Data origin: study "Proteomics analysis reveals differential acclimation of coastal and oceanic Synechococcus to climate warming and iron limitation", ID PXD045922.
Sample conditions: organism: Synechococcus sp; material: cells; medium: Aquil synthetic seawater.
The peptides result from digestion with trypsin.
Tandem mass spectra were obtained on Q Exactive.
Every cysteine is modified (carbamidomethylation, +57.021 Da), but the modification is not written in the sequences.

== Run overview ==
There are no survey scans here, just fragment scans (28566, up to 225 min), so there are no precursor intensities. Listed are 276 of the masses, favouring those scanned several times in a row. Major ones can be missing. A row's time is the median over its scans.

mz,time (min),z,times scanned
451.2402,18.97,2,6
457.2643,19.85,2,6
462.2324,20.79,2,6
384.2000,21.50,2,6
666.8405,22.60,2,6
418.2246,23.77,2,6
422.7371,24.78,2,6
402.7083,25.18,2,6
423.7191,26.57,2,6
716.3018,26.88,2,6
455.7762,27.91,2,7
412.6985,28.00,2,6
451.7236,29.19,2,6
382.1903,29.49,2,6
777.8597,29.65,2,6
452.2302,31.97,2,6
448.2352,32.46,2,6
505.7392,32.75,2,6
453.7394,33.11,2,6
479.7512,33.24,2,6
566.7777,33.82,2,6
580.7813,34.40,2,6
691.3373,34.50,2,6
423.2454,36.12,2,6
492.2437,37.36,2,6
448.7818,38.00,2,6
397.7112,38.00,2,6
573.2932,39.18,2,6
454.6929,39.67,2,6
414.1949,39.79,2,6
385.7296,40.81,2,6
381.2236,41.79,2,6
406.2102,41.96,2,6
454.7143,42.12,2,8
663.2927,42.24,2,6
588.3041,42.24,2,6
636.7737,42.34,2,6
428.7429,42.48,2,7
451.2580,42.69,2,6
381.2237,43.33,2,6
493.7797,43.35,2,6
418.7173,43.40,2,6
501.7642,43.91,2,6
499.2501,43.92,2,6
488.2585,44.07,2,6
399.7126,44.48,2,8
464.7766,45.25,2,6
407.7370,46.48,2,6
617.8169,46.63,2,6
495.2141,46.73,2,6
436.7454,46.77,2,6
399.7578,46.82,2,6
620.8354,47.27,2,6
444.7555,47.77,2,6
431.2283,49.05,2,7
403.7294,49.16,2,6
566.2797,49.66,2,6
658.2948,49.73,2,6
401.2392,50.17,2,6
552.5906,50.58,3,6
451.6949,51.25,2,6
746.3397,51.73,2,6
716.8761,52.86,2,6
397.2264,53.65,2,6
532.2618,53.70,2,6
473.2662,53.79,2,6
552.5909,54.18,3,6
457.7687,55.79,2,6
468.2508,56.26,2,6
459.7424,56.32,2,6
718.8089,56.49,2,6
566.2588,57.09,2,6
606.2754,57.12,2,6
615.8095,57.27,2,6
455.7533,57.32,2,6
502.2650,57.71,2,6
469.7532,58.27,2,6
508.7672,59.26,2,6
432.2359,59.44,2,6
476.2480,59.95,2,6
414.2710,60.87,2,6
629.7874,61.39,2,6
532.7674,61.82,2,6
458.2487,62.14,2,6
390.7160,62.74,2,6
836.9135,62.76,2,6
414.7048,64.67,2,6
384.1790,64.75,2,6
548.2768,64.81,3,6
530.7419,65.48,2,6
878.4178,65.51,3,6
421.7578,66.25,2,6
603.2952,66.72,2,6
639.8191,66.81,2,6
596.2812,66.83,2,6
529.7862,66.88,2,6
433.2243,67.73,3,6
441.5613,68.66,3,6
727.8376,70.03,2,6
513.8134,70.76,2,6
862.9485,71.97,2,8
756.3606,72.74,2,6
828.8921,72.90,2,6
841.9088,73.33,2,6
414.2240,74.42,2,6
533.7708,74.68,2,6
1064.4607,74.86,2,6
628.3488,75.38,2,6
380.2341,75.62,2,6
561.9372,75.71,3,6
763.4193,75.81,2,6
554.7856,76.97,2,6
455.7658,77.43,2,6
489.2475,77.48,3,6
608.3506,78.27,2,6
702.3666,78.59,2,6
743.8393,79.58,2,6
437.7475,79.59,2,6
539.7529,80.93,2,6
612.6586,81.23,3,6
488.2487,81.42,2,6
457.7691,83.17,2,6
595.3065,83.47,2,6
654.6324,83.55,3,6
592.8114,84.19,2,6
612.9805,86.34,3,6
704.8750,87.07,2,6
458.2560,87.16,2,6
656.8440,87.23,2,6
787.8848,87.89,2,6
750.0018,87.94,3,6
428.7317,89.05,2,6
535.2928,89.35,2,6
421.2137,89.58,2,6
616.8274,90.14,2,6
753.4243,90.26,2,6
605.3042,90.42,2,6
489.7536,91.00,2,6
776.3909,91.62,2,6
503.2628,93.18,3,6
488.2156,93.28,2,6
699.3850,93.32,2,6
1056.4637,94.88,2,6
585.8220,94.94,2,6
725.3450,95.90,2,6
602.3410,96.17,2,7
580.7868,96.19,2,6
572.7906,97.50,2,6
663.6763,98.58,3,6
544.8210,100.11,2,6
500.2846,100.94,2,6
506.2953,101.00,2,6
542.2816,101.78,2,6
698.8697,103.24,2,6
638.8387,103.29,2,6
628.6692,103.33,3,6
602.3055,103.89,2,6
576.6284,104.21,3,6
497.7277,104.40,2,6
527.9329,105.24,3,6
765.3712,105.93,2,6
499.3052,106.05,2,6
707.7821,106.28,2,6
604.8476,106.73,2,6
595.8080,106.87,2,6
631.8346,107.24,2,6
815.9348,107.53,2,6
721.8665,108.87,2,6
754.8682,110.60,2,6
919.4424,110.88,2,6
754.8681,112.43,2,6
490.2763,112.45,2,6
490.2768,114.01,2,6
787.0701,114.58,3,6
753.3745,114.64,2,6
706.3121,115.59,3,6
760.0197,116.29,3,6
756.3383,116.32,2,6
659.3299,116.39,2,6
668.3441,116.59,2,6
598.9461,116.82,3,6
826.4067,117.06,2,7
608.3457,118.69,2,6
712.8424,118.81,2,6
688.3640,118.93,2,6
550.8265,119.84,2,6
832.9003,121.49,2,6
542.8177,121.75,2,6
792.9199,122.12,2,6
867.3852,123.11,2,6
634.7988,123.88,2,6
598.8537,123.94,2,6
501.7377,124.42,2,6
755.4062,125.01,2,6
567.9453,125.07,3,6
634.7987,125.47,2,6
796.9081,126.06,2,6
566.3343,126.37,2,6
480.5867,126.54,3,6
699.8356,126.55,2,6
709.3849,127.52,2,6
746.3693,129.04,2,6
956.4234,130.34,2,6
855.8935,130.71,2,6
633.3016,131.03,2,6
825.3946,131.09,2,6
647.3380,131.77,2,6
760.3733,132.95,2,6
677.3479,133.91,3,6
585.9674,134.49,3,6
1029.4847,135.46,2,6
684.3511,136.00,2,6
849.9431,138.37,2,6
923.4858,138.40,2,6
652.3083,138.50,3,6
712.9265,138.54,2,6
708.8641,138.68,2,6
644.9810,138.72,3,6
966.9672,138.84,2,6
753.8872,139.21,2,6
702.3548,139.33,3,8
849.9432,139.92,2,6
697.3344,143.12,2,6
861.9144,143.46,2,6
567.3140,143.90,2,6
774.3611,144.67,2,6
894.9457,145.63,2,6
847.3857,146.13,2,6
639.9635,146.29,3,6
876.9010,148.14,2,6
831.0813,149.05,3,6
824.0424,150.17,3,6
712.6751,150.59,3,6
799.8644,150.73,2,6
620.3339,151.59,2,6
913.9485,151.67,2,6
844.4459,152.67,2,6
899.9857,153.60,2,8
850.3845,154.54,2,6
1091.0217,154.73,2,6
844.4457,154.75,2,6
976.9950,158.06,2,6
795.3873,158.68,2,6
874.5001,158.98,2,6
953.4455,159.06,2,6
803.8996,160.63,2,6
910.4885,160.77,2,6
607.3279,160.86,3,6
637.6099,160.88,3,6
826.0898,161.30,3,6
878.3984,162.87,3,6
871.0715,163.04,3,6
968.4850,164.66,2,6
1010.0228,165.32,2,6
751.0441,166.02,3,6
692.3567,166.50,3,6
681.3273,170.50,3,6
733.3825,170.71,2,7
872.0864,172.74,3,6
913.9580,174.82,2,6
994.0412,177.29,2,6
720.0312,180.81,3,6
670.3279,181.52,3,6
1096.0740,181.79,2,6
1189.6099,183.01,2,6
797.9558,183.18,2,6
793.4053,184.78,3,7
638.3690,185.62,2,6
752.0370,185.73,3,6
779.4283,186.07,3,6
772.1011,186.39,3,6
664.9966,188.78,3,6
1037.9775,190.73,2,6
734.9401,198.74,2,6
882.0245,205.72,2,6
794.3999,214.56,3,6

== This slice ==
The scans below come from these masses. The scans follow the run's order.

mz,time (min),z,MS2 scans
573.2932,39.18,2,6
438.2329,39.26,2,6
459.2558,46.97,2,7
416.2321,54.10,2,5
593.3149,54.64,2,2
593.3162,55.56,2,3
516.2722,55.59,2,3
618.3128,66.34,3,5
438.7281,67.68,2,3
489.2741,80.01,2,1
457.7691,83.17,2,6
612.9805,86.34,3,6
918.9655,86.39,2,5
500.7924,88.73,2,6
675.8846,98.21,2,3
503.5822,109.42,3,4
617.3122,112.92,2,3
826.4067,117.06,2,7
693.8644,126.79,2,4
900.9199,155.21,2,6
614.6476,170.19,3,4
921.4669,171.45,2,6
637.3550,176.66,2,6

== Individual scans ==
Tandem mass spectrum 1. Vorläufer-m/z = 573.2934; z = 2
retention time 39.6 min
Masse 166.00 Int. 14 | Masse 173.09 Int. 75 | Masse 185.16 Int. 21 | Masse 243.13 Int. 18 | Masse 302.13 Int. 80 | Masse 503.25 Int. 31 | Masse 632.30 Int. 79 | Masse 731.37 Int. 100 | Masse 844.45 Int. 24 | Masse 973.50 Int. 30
ID: TAELVEAQER (prob. 99%)
Interpreted peaks:
173.09 b2
243.13 int. EL
302.13 b3
503.25 y4
632.30 y5
731.37 y6
844.45 y7

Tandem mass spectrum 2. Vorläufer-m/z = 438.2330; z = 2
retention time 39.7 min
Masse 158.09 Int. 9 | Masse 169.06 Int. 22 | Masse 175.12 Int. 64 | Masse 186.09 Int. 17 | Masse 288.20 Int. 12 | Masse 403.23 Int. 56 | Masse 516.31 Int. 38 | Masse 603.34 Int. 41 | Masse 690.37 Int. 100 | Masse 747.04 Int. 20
ID: ANSSLLDR (prob. 99%)
Interpreted peaks:
158.09 a2
169.06 b2-NH3
175.12 y1
186.09 b2
403.23 y3
516.31 y4
603.34 y5
690.37 y6

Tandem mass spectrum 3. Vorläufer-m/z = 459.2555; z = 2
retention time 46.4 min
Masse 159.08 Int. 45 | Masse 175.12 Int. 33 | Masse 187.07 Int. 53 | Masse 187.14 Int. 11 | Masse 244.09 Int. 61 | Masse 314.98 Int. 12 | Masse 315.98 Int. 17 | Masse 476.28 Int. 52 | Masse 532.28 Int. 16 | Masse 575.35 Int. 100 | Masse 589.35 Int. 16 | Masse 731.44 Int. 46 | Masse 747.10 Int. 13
ID: DAGVVTISR (prob. 99%)
Interpreted peaks:
159.08 a2
175.12 y1
187.07 b2
244.09 b3
476.28 y4
575.35 y5
731.44 y7

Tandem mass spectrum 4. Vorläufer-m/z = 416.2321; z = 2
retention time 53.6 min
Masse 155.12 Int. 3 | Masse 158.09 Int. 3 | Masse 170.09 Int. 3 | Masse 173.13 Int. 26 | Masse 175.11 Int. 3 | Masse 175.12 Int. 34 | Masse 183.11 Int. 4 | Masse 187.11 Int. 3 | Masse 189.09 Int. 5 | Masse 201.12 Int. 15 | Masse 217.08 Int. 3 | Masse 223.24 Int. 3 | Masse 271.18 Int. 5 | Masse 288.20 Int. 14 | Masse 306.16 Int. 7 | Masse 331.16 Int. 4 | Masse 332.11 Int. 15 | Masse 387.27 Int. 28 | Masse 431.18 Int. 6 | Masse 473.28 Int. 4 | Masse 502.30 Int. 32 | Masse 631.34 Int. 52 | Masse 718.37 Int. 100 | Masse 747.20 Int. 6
ID: LSEDVIR (prob. 99%)
Interpreted peaks:
158.09 y1-NH3
173.13 a2
175.12 y1
183.11 b2-H2O
189.09 int. SE-CO
201.12 b2
217.08 int. SE
271.18 y2-NH3
288.20 y2
332.11 int. SED
387.27 y3
431.18 int. SEDV
502.30 y4
631.34 y5
718.37 y6

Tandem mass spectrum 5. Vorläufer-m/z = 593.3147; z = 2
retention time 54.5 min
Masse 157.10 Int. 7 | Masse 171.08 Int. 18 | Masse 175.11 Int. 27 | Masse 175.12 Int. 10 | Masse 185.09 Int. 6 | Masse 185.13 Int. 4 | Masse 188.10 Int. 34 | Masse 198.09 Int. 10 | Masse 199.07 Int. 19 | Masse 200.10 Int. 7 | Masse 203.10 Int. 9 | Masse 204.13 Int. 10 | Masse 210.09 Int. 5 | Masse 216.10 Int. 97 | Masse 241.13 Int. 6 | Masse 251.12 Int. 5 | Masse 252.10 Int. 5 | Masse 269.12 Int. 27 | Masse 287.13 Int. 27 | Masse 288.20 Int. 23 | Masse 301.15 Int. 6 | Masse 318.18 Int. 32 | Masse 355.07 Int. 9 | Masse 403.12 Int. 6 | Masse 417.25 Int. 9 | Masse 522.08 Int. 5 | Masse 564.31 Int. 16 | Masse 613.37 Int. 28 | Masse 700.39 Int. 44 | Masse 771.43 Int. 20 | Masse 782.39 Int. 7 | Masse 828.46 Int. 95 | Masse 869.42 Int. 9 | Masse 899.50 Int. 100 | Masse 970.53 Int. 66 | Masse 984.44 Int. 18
ID: NTAAGASPVELR (prob. 99%)
Interpreted peaks:
157.10 int. SP-CO
175.12 y1
185.09 int. SP
188.10 a2
198.09 b2-H2O
199.07 b2-NH3
200.10 int. AAG
216.10 b2
269.12 b3-H2O
287.13 b3
288.20 y2
301.15 int. TAAG
417.25 y3
613.37 y5
700.39 y6
771.43 y7
828.46 y8
899.50 y9
970.53 y10

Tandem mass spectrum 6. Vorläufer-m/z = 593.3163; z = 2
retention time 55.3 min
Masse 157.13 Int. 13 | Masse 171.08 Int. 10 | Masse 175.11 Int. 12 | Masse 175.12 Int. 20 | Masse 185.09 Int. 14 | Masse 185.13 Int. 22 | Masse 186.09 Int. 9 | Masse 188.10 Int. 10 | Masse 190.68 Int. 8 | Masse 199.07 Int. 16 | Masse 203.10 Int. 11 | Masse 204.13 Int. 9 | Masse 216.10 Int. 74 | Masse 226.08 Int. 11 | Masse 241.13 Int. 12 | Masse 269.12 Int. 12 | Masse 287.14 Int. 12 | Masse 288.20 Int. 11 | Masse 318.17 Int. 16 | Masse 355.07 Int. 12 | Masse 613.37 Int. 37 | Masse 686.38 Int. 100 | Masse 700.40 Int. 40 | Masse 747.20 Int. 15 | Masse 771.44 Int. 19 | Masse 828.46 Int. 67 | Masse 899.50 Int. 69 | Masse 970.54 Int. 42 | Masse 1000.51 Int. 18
Same precursor as scan 5. Shared peaks include that scan's y1, y2, y5, y6, y7, y8, y9 and y10.
ID: NTAAGASPVELR (prob. 99%)
Interpreted peaks:
175.12 y1
185.09 int. SP
188.10 a2
199.07 b2-NH3
216.10 b2
269.12 b3-H2O
287.14 b3
288.20 y2
613.37 y5
700.40 y6
771.44 y7
828.46 y8
899.50 y9
970.54 y10

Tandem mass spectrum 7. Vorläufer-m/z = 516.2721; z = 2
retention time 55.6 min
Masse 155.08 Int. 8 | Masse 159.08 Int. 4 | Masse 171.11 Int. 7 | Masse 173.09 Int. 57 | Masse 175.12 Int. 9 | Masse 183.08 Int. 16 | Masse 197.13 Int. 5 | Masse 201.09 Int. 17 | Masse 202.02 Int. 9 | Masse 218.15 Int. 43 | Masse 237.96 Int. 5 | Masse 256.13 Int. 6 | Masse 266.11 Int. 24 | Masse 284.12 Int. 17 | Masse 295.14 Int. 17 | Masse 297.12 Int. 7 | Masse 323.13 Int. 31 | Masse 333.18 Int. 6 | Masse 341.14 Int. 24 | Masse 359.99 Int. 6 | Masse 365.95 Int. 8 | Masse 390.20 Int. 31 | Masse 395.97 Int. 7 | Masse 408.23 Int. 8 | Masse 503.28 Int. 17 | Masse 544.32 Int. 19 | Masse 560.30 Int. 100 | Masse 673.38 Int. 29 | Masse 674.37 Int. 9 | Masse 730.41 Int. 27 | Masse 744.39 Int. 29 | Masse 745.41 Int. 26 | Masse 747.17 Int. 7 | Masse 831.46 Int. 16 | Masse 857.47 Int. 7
ID: EATGLGLGDAK (prob. 99%)
Interpreted peaks:
159.08 int. TG
171.11 int. GL
173.09 a2
183.08 b2-H2O
201.09 b2
218.15 y2
284.12 b3-H2O
333.18 y3
341.14 b4-H2O
390.20 y4
503.28 y5
560.30 y6
673.38 y7
730.41 y8
831.46 y9

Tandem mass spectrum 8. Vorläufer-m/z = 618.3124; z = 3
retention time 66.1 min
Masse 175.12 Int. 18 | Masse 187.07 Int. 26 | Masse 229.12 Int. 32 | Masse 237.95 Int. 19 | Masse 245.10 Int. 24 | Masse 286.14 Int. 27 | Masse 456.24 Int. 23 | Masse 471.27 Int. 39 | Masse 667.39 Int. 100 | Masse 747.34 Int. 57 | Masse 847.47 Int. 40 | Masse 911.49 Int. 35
ID: GEVLSEQAQPM(ox)PVGAAPR (prob. 90%)
Interpreted peaks:
175.12 y1
187.07 b2
229.12 int. EV
245.10 int. PM(ox)
286.14 b3
456.24 y9^2+
471.27 y5
667.39 y7
847.47 y9-CH4SO
911.49 y9

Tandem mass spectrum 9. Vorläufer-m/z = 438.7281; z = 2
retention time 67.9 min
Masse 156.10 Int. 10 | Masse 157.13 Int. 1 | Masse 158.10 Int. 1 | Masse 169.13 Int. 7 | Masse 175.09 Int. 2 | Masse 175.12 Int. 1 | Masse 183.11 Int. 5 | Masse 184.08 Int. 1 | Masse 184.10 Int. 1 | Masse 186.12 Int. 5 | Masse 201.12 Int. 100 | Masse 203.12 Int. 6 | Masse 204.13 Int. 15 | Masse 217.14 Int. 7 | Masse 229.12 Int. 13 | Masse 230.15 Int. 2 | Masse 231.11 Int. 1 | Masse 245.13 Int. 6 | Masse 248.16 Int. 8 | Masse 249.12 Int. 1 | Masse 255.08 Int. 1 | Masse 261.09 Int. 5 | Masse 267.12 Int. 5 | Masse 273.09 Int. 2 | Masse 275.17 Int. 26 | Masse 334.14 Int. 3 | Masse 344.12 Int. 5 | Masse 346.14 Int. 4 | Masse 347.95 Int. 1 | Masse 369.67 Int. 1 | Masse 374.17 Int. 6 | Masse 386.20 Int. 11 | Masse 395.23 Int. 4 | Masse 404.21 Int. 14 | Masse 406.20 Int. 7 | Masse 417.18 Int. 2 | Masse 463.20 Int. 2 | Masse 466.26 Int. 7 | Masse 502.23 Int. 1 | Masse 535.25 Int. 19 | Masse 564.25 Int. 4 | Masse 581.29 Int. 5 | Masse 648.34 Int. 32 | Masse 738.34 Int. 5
ID: DILMEAGK (prob. 98%)
Interpreted peaks:
186.12 y2-H2O
201.12 a2
204.13 y2
217.14 int. LM-CO
229.12 b2
245.13 int. LM
261.09 int. ME
275.17 y3
374.17 int. LME
386.20 y4-H2O
404.21 y4
535.25 y5
648.34 y6

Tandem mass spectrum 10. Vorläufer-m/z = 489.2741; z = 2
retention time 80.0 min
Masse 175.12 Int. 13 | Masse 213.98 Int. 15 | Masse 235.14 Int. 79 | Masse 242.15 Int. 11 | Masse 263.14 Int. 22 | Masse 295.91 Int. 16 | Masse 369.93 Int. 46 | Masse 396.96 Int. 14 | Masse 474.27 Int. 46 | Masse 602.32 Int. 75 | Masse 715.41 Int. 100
ID: VYLQEIGR (prob. 99%)
Interpreted peaks:
175.12 y1
235.14 a2
242.15 int. LQ
263.14 b2
474.27 y4
602.32 y5
715.41 y6

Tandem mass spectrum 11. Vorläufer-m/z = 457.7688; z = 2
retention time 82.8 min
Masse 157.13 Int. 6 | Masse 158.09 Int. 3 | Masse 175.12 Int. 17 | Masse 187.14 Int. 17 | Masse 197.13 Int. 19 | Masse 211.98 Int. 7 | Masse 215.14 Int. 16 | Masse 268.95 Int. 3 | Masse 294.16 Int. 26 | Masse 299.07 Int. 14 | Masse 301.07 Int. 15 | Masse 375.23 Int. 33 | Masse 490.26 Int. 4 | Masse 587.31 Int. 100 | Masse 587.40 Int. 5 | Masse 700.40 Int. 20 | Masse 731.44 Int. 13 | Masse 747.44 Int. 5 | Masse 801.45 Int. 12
ID: LTIPDTVR (prob. 99%)
Interpreted peaks:
158.09 y1-NH3
175.12 y1
187.14 a2
197.13 b2-H2O
215.14 b2
294.16 y5^2+
375.23 y3
490.26 y4
587.31 y5
700.40 y6
801.45 y7

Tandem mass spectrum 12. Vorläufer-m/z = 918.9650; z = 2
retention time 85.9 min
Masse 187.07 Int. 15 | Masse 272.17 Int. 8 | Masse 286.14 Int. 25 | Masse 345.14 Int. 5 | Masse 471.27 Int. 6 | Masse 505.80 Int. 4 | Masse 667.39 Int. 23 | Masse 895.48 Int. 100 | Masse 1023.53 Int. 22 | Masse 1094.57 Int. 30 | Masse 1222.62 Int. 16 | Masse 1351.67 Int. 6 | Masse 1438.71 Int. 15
Compared with scan 8, this peptide measures about 16.00 Da lighter. Recurring here: scan 8's b2, b3, y5 and y7. Moved by the same mass: scan 8's y9 to 895.48.
ID: GEVLSEQAQPMPVGAAPR (prob. 99%)
Interpreted peaks:
187.07 b2
272.17 y2
286.14 b3
345.14 int. SEQ
471.27 y5
667.39 y7
895.48 y9
1023.53 y10
1094.57 y11
1222.62 y12
1351.67 y13
1438.71 y14

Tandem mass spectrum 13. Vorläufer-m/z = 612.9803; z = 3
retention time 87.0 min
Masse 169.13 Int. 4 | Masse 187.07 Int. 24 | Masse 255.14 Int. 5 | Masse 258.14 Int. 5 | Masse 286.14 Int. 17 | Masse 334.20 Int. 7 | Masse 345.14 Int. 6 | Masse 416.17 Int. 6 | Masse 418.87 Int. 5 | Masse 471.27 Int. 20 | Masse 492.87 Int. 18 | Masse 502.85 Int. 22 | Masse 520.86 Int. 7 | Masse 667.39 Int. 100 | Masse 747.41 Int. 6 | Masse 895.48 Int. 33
Same neutral mass as scan 12, at another charge. The peaks in common include that scan's b2, b3, y5, y7 and y9.
ID: GEVLSEQAQPMPVGAAPR (prob. 90%)
Interpreted peaks:
187.07 b2
255.14 y2-NH3
258.14 a3
286.14 b3
334.20 y7^2+
345.14 int. SEQ
471.27 y5
667.39 y7
895.48 y9

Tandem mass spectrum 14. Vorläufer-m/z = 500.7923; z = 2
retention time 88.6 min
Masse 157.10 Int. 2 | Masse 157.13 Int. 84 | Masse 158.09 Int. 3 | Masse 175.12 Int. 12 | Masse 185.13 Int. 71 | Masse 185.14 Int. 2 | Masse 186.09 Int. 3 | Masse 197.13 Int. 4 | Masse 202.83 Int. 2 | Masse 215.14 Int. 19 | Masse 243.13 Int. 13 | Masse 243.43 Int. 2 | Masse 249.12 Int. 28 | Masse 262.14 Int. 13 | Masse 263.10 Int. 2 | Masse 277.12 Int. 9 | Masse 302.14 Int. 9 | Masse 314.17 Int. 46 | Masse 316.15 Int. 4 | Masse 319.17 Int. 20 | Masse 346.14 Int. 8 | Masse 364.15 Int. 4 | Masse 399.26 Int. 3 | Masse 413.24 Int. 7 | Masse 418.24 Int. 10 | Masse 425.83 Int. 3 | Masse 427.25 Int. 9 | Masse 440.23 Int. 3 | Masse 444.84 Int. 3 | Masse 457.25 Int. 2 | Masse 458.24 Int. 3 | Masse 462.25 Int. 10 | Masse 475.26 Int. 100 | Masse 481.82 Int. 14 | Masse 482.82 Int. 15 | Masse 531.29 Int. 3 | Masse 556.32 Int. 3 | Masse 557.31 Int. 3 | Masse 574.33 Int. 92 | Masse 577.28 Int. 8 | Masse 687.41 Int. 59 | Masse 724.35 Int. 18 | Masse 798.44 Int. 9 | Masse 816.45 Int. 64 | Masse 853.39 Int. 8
ID: ALEIVGVGSR (prob. 99%)
Interpreted peaks:
157.10 int. VG
157.13 a2
158.09 y1-NH3
175.12 y1
185.13 b2
215.14 int. LE-CO
243.13 int. LE
302.14 y3-NH3
314.17 b3
319.17 y3
399.26 a4
418.24 y4
427.25 b4
457.25 y5-H2O
458.24 y5-NH3
475.26 y5
557.31 y6-NH3
574.33 y6
687.41 y7
798.44 y8-H2O
816.45 y8

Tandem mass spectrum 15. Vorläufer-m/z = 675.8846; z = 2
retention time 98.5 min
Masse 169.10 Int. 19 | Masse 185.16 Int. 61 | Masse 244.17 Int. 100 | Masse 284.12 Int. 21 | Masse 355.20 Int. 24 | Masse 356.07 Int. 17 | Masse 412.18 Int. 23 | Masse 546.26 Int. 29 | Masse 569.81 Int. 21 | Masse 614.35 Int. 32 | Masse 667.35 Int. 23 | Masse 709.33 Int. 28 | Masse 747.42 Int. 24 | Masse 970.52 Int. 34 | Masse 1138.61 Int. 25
ID: VLPADQIAAVEPK (prob. 90%)
Interpreted peaks:
169.10 int. PA
185.16 a2
244.17 y2
284.12 int. PAD
355.20 y3-H2O
412.18 int. PADQ
569.81 y11^2+
614.35 y6
970.52 y9
1138.61 y11

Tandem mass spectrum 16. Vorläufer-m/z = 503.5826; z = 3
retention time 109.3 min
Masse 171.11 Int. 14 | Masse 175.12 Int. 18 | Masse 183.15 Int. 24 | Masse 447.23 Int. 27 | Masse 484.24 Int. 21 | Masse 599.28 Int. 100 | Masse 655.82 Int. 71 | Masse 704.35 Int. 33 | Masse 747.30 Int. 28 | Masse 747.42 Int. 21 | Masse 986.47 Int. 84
ID: TPLTEAVAAADSQGR with a sodium ion in place of a proton (+21.982 Da) (unlocalised) (prob. 40%); alternatively another sequence or form (prob. 60%)
Interpreted peaks:
171.11 a2
175.12 y1
447.23 y4
484.24 y10^2+
599.28 y12^2+
655.82 y13^2+
704.35 y14^2+

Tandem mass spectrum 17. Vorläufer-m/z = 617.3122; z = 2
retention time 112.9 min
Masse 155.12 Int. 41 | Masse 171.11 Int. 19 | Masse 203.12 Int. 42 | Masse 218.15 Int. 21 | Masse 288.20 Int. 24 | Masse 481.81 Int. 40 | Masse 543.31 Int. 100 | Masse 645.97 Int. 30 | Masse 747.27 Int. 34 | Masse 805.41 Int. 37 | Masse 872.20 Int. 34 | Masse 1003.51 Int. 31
ID: VMPTFDPDIAK (prob. 90%)
Interpreted peaks:
203.12 a2
218.15 y2
543.31 y5
805.41 y7
1003.51 y9

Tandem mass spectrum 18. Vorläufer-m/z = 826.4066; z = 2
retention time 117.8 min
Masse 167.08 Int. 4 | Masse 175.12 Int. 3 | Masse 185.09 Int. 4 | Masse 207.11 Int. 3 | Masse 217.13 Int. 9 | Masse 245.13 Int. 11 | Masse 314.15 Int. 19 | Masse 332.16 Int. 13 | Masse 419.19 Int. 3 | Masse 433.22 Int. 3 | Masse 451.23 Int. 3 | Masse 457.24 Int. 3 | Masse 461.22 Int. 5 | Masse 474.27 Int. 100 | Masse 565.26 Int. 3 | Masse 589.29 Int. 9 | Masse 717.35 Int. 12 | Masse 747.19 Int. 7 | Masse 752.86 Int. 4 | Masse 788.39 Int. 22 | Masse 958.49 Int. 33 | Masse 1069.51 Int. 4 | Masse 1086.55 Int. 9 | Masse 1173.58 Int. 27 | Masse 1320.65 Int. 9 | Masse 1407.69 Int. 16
ID: FPSFSQGLAQDPTTR (prob. 99%)
Interpreted peaks:
167.08 int. PS-H2O
175.12 y1
185.09 int. PS
217.13 a2
245.13 b2
314.15 b3-H2O
332.16 b3
419.19 int. PSFS
451.23 y8^2+
457.24 y4-NH3
461.22 b4-H2O
474.27 y4
589.29 y5
717.35 y6
788.39 y7
958.49 y9
1069.51 y10-NH3
1086.55 y10
1173.58 y11
1320.65 y12
1407.69 y13

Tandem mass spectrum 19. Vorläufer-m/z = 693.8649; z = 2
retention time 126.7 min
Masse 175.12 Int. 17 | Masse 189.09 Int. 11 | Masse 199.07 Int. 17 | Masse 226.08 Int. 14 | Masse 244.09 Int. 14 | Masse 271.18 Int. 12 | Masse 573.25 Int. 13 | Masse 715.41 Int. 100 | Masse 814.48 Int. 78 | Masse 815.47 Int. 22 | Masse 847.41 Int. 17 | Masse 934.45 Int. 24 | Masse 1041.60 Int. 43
ID: DTENLVNAELLR (prob. 90%)
Interpreted peaks:
175.12 y1
189.09 a2
199.07 b2-H2O
226.08 int. EN-H2O
244.09 int. EN
271.18 y2-NH3
573.25 b5
715.41 y6
814.48 y7
1041.60 y9

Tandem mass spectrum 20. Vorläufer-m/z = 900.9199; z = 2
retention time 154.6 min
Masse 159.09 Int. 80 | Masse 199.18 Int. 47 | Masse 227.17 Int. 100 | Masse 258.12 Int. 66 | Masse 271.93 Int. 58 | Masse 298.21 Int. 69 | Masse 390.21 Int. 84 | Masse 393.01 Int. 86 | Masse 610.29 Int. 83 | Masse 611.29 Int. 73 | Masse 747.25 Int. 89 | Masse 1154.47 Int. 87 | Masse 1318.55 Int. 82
ID: ILAWYDNEWGYSQR (prob. 90%)
Interpreted peaks:
159.09 imm. W
199.18 a2
227.17 b2
258.12 int. AW
298.21 b3
390.21 y3
610.29 y5
1154.47 y9

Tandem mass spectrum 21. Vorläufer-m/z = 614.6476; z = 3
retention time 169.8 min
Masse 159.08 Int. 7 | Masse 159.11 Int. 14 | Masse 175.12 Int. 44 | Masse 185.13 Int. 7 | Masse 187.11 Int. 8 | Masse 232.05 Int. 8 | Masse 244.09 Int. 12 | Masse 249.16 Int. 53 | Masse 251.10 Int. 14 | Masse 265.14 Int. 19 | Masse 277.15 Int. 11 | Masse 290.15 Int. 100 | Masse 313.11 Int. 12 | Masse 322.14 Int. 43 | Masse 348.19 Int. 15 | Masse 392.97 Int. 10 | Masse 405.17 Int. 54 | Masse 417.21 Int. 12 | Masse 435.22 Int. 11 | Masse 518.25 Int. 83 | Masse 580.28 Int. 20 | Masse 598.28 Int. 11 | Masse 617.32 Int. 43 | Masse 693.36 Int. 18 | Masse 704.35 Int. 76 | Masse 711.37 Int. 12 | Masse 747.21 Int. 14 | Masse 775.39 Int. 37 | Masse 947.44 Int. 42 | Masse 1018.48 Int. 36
ID: YISYALLAGDASVLDDR (prob. 99%)
Interpreted peaks:
159.08 int. AS
159.11 int. SV-CO
175.12 y1
185.13 int. AL
187.11 int. SV
244.09 int. AGD
249.16 a2
251.10 int. SY
277.15 b2
290.15 y2
322.14 int. SYA
348.19 int. YAL
405.17 y3
435.22 int. ISYA
518.25 y4
580.28 b5-H2O
598.28 b5
617.32 y5
693.36 b6-H2O
704.35 y6
711.37 b6
775.39 y7
947.44 y9
1018.48 y10

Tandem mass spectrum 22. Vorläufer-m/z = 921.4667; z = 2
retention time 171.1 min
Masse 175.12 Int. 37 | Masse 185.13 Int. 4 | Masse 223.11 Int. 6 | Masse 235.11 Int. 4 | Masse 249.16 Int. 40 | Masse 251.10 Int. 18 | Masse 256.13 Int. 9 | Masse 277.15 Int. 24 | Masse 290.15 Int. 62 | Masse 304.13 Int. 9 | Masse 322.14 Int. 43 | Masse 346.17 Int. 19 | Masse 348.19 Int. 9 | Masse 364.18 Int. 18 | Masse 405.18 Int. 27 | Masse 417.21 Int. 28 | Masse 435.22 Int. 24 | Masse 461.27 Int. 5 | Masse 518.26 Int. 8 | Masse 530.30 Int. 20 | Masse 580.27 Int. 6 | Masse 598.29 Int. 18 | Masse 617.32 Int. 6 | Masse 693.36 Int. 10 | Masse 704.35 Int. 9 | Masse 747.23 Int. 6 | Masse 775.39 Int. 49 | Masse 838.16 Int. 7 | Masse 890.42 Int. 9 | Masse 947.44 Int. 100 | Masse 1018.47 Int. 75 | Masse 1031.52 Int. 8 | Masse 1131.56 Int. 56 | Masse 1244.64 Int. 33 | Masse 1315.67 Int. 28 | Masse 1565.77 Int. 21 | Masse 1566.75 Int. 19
The same neutral mass as scan 21, in a different charge state. The peaks in common include scan 21's y2, y3, y4, y5, y6, y7, y9 and y10.
ID: YISYALLAGDASVLDDR (prob. 99%)
Interpreted peaks:
175.12 y1
185.13 int. AL
223.11 int. SY-CO
235.11 int. YA
249.16 a2
251.10 int. SY
277.15 b2
290.15 y2
304.13 int. SYA-H2O
322.14 int. SYA
346.17 b3-H2O
348.19 int. YAL
364.18 b3
405.18 y3
435.22 int. ISYA
461.27 int. YALL
518.26 y4
580.27 b5-H2O
598.29 b5
617.32 y5
693.36 b6-H2O
704.35 y6
775.39 y7
890.42 y8
947.44 y9
1018.47 y10
1131.56 y11
1244.64 y12
1315.67 y13
1565.77 y15

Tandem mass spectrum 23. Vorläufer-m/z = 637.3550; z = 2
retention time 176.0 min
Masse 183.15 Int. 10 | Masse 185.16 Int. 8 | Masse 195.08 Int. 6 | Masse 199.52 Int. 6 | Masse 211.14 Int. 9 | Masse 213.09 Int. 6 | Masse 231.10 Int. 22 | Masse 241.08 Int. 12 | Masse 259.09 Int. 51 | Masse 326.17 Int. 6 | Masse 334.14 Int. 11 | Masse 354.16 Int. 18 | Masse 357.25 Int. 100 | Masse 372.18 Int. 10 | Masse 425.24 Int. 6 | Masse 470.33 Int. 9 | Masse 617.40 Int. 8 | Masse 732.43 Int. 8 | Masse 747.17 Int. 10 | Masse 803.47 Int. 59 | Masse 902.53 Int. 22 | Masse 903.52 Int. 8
ID: EELVADFLPLK (prob. 99%)
Interpreted peaks:
183.15 int. LP-CO
211.14 int. LP
231.10 a2
241.08 b2-H2O
259.09 b2
334.14 int. ADF
354.16 b3-H2O
357.25 y3
372.18 b3
470.33 y4
617.40 y5
732.43 y6
803.47 y7
902.53 y8

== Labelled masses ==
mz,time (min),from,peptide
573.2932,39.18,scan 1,TAELVEAQER
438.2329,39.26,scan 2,ANSSLLDR
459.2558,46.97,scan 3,DAGVVTISR
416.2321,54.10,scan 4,LSEDVIR
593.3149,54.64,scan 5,NTAAGASPVELR
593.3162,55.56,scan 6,NTAAGASPVELR
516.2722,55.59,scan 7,EATGLGLGDAK
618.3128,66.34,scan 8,GEVLSEQAQPM(ox)PVGAAPR
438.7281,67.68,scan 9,DILMEAGK
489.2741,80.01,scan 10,VYLQEIGR
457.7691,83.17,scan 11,LTIPDTVR
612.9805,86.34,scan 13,GEVLSEQAQPMPVGAAPR
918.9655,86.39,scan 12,GEVLSEQAQPMPVGAAPR
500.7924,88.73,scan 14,ALEIVGVGSR
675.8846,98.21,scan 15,VLPADQIAAVEPK
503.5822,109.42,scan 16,"TPLTEAVAAADSQGR plus a sodium ion in place of a proton (+21.982 Da), site not determined (only a guess)"
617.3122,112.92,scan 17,VMPTFDPDIAK
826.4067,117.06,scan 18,FPSFSQGLAQDPTTR
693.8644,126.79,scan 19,DTENLVNAELLR
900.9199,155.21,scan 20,ILAWYDNEWGYSQR
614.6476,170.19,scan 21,YISYALLAGDASVLDDR
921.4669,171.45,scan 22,YISYALLAGDASVLDDR
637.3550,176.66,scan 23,EELVADFLPLK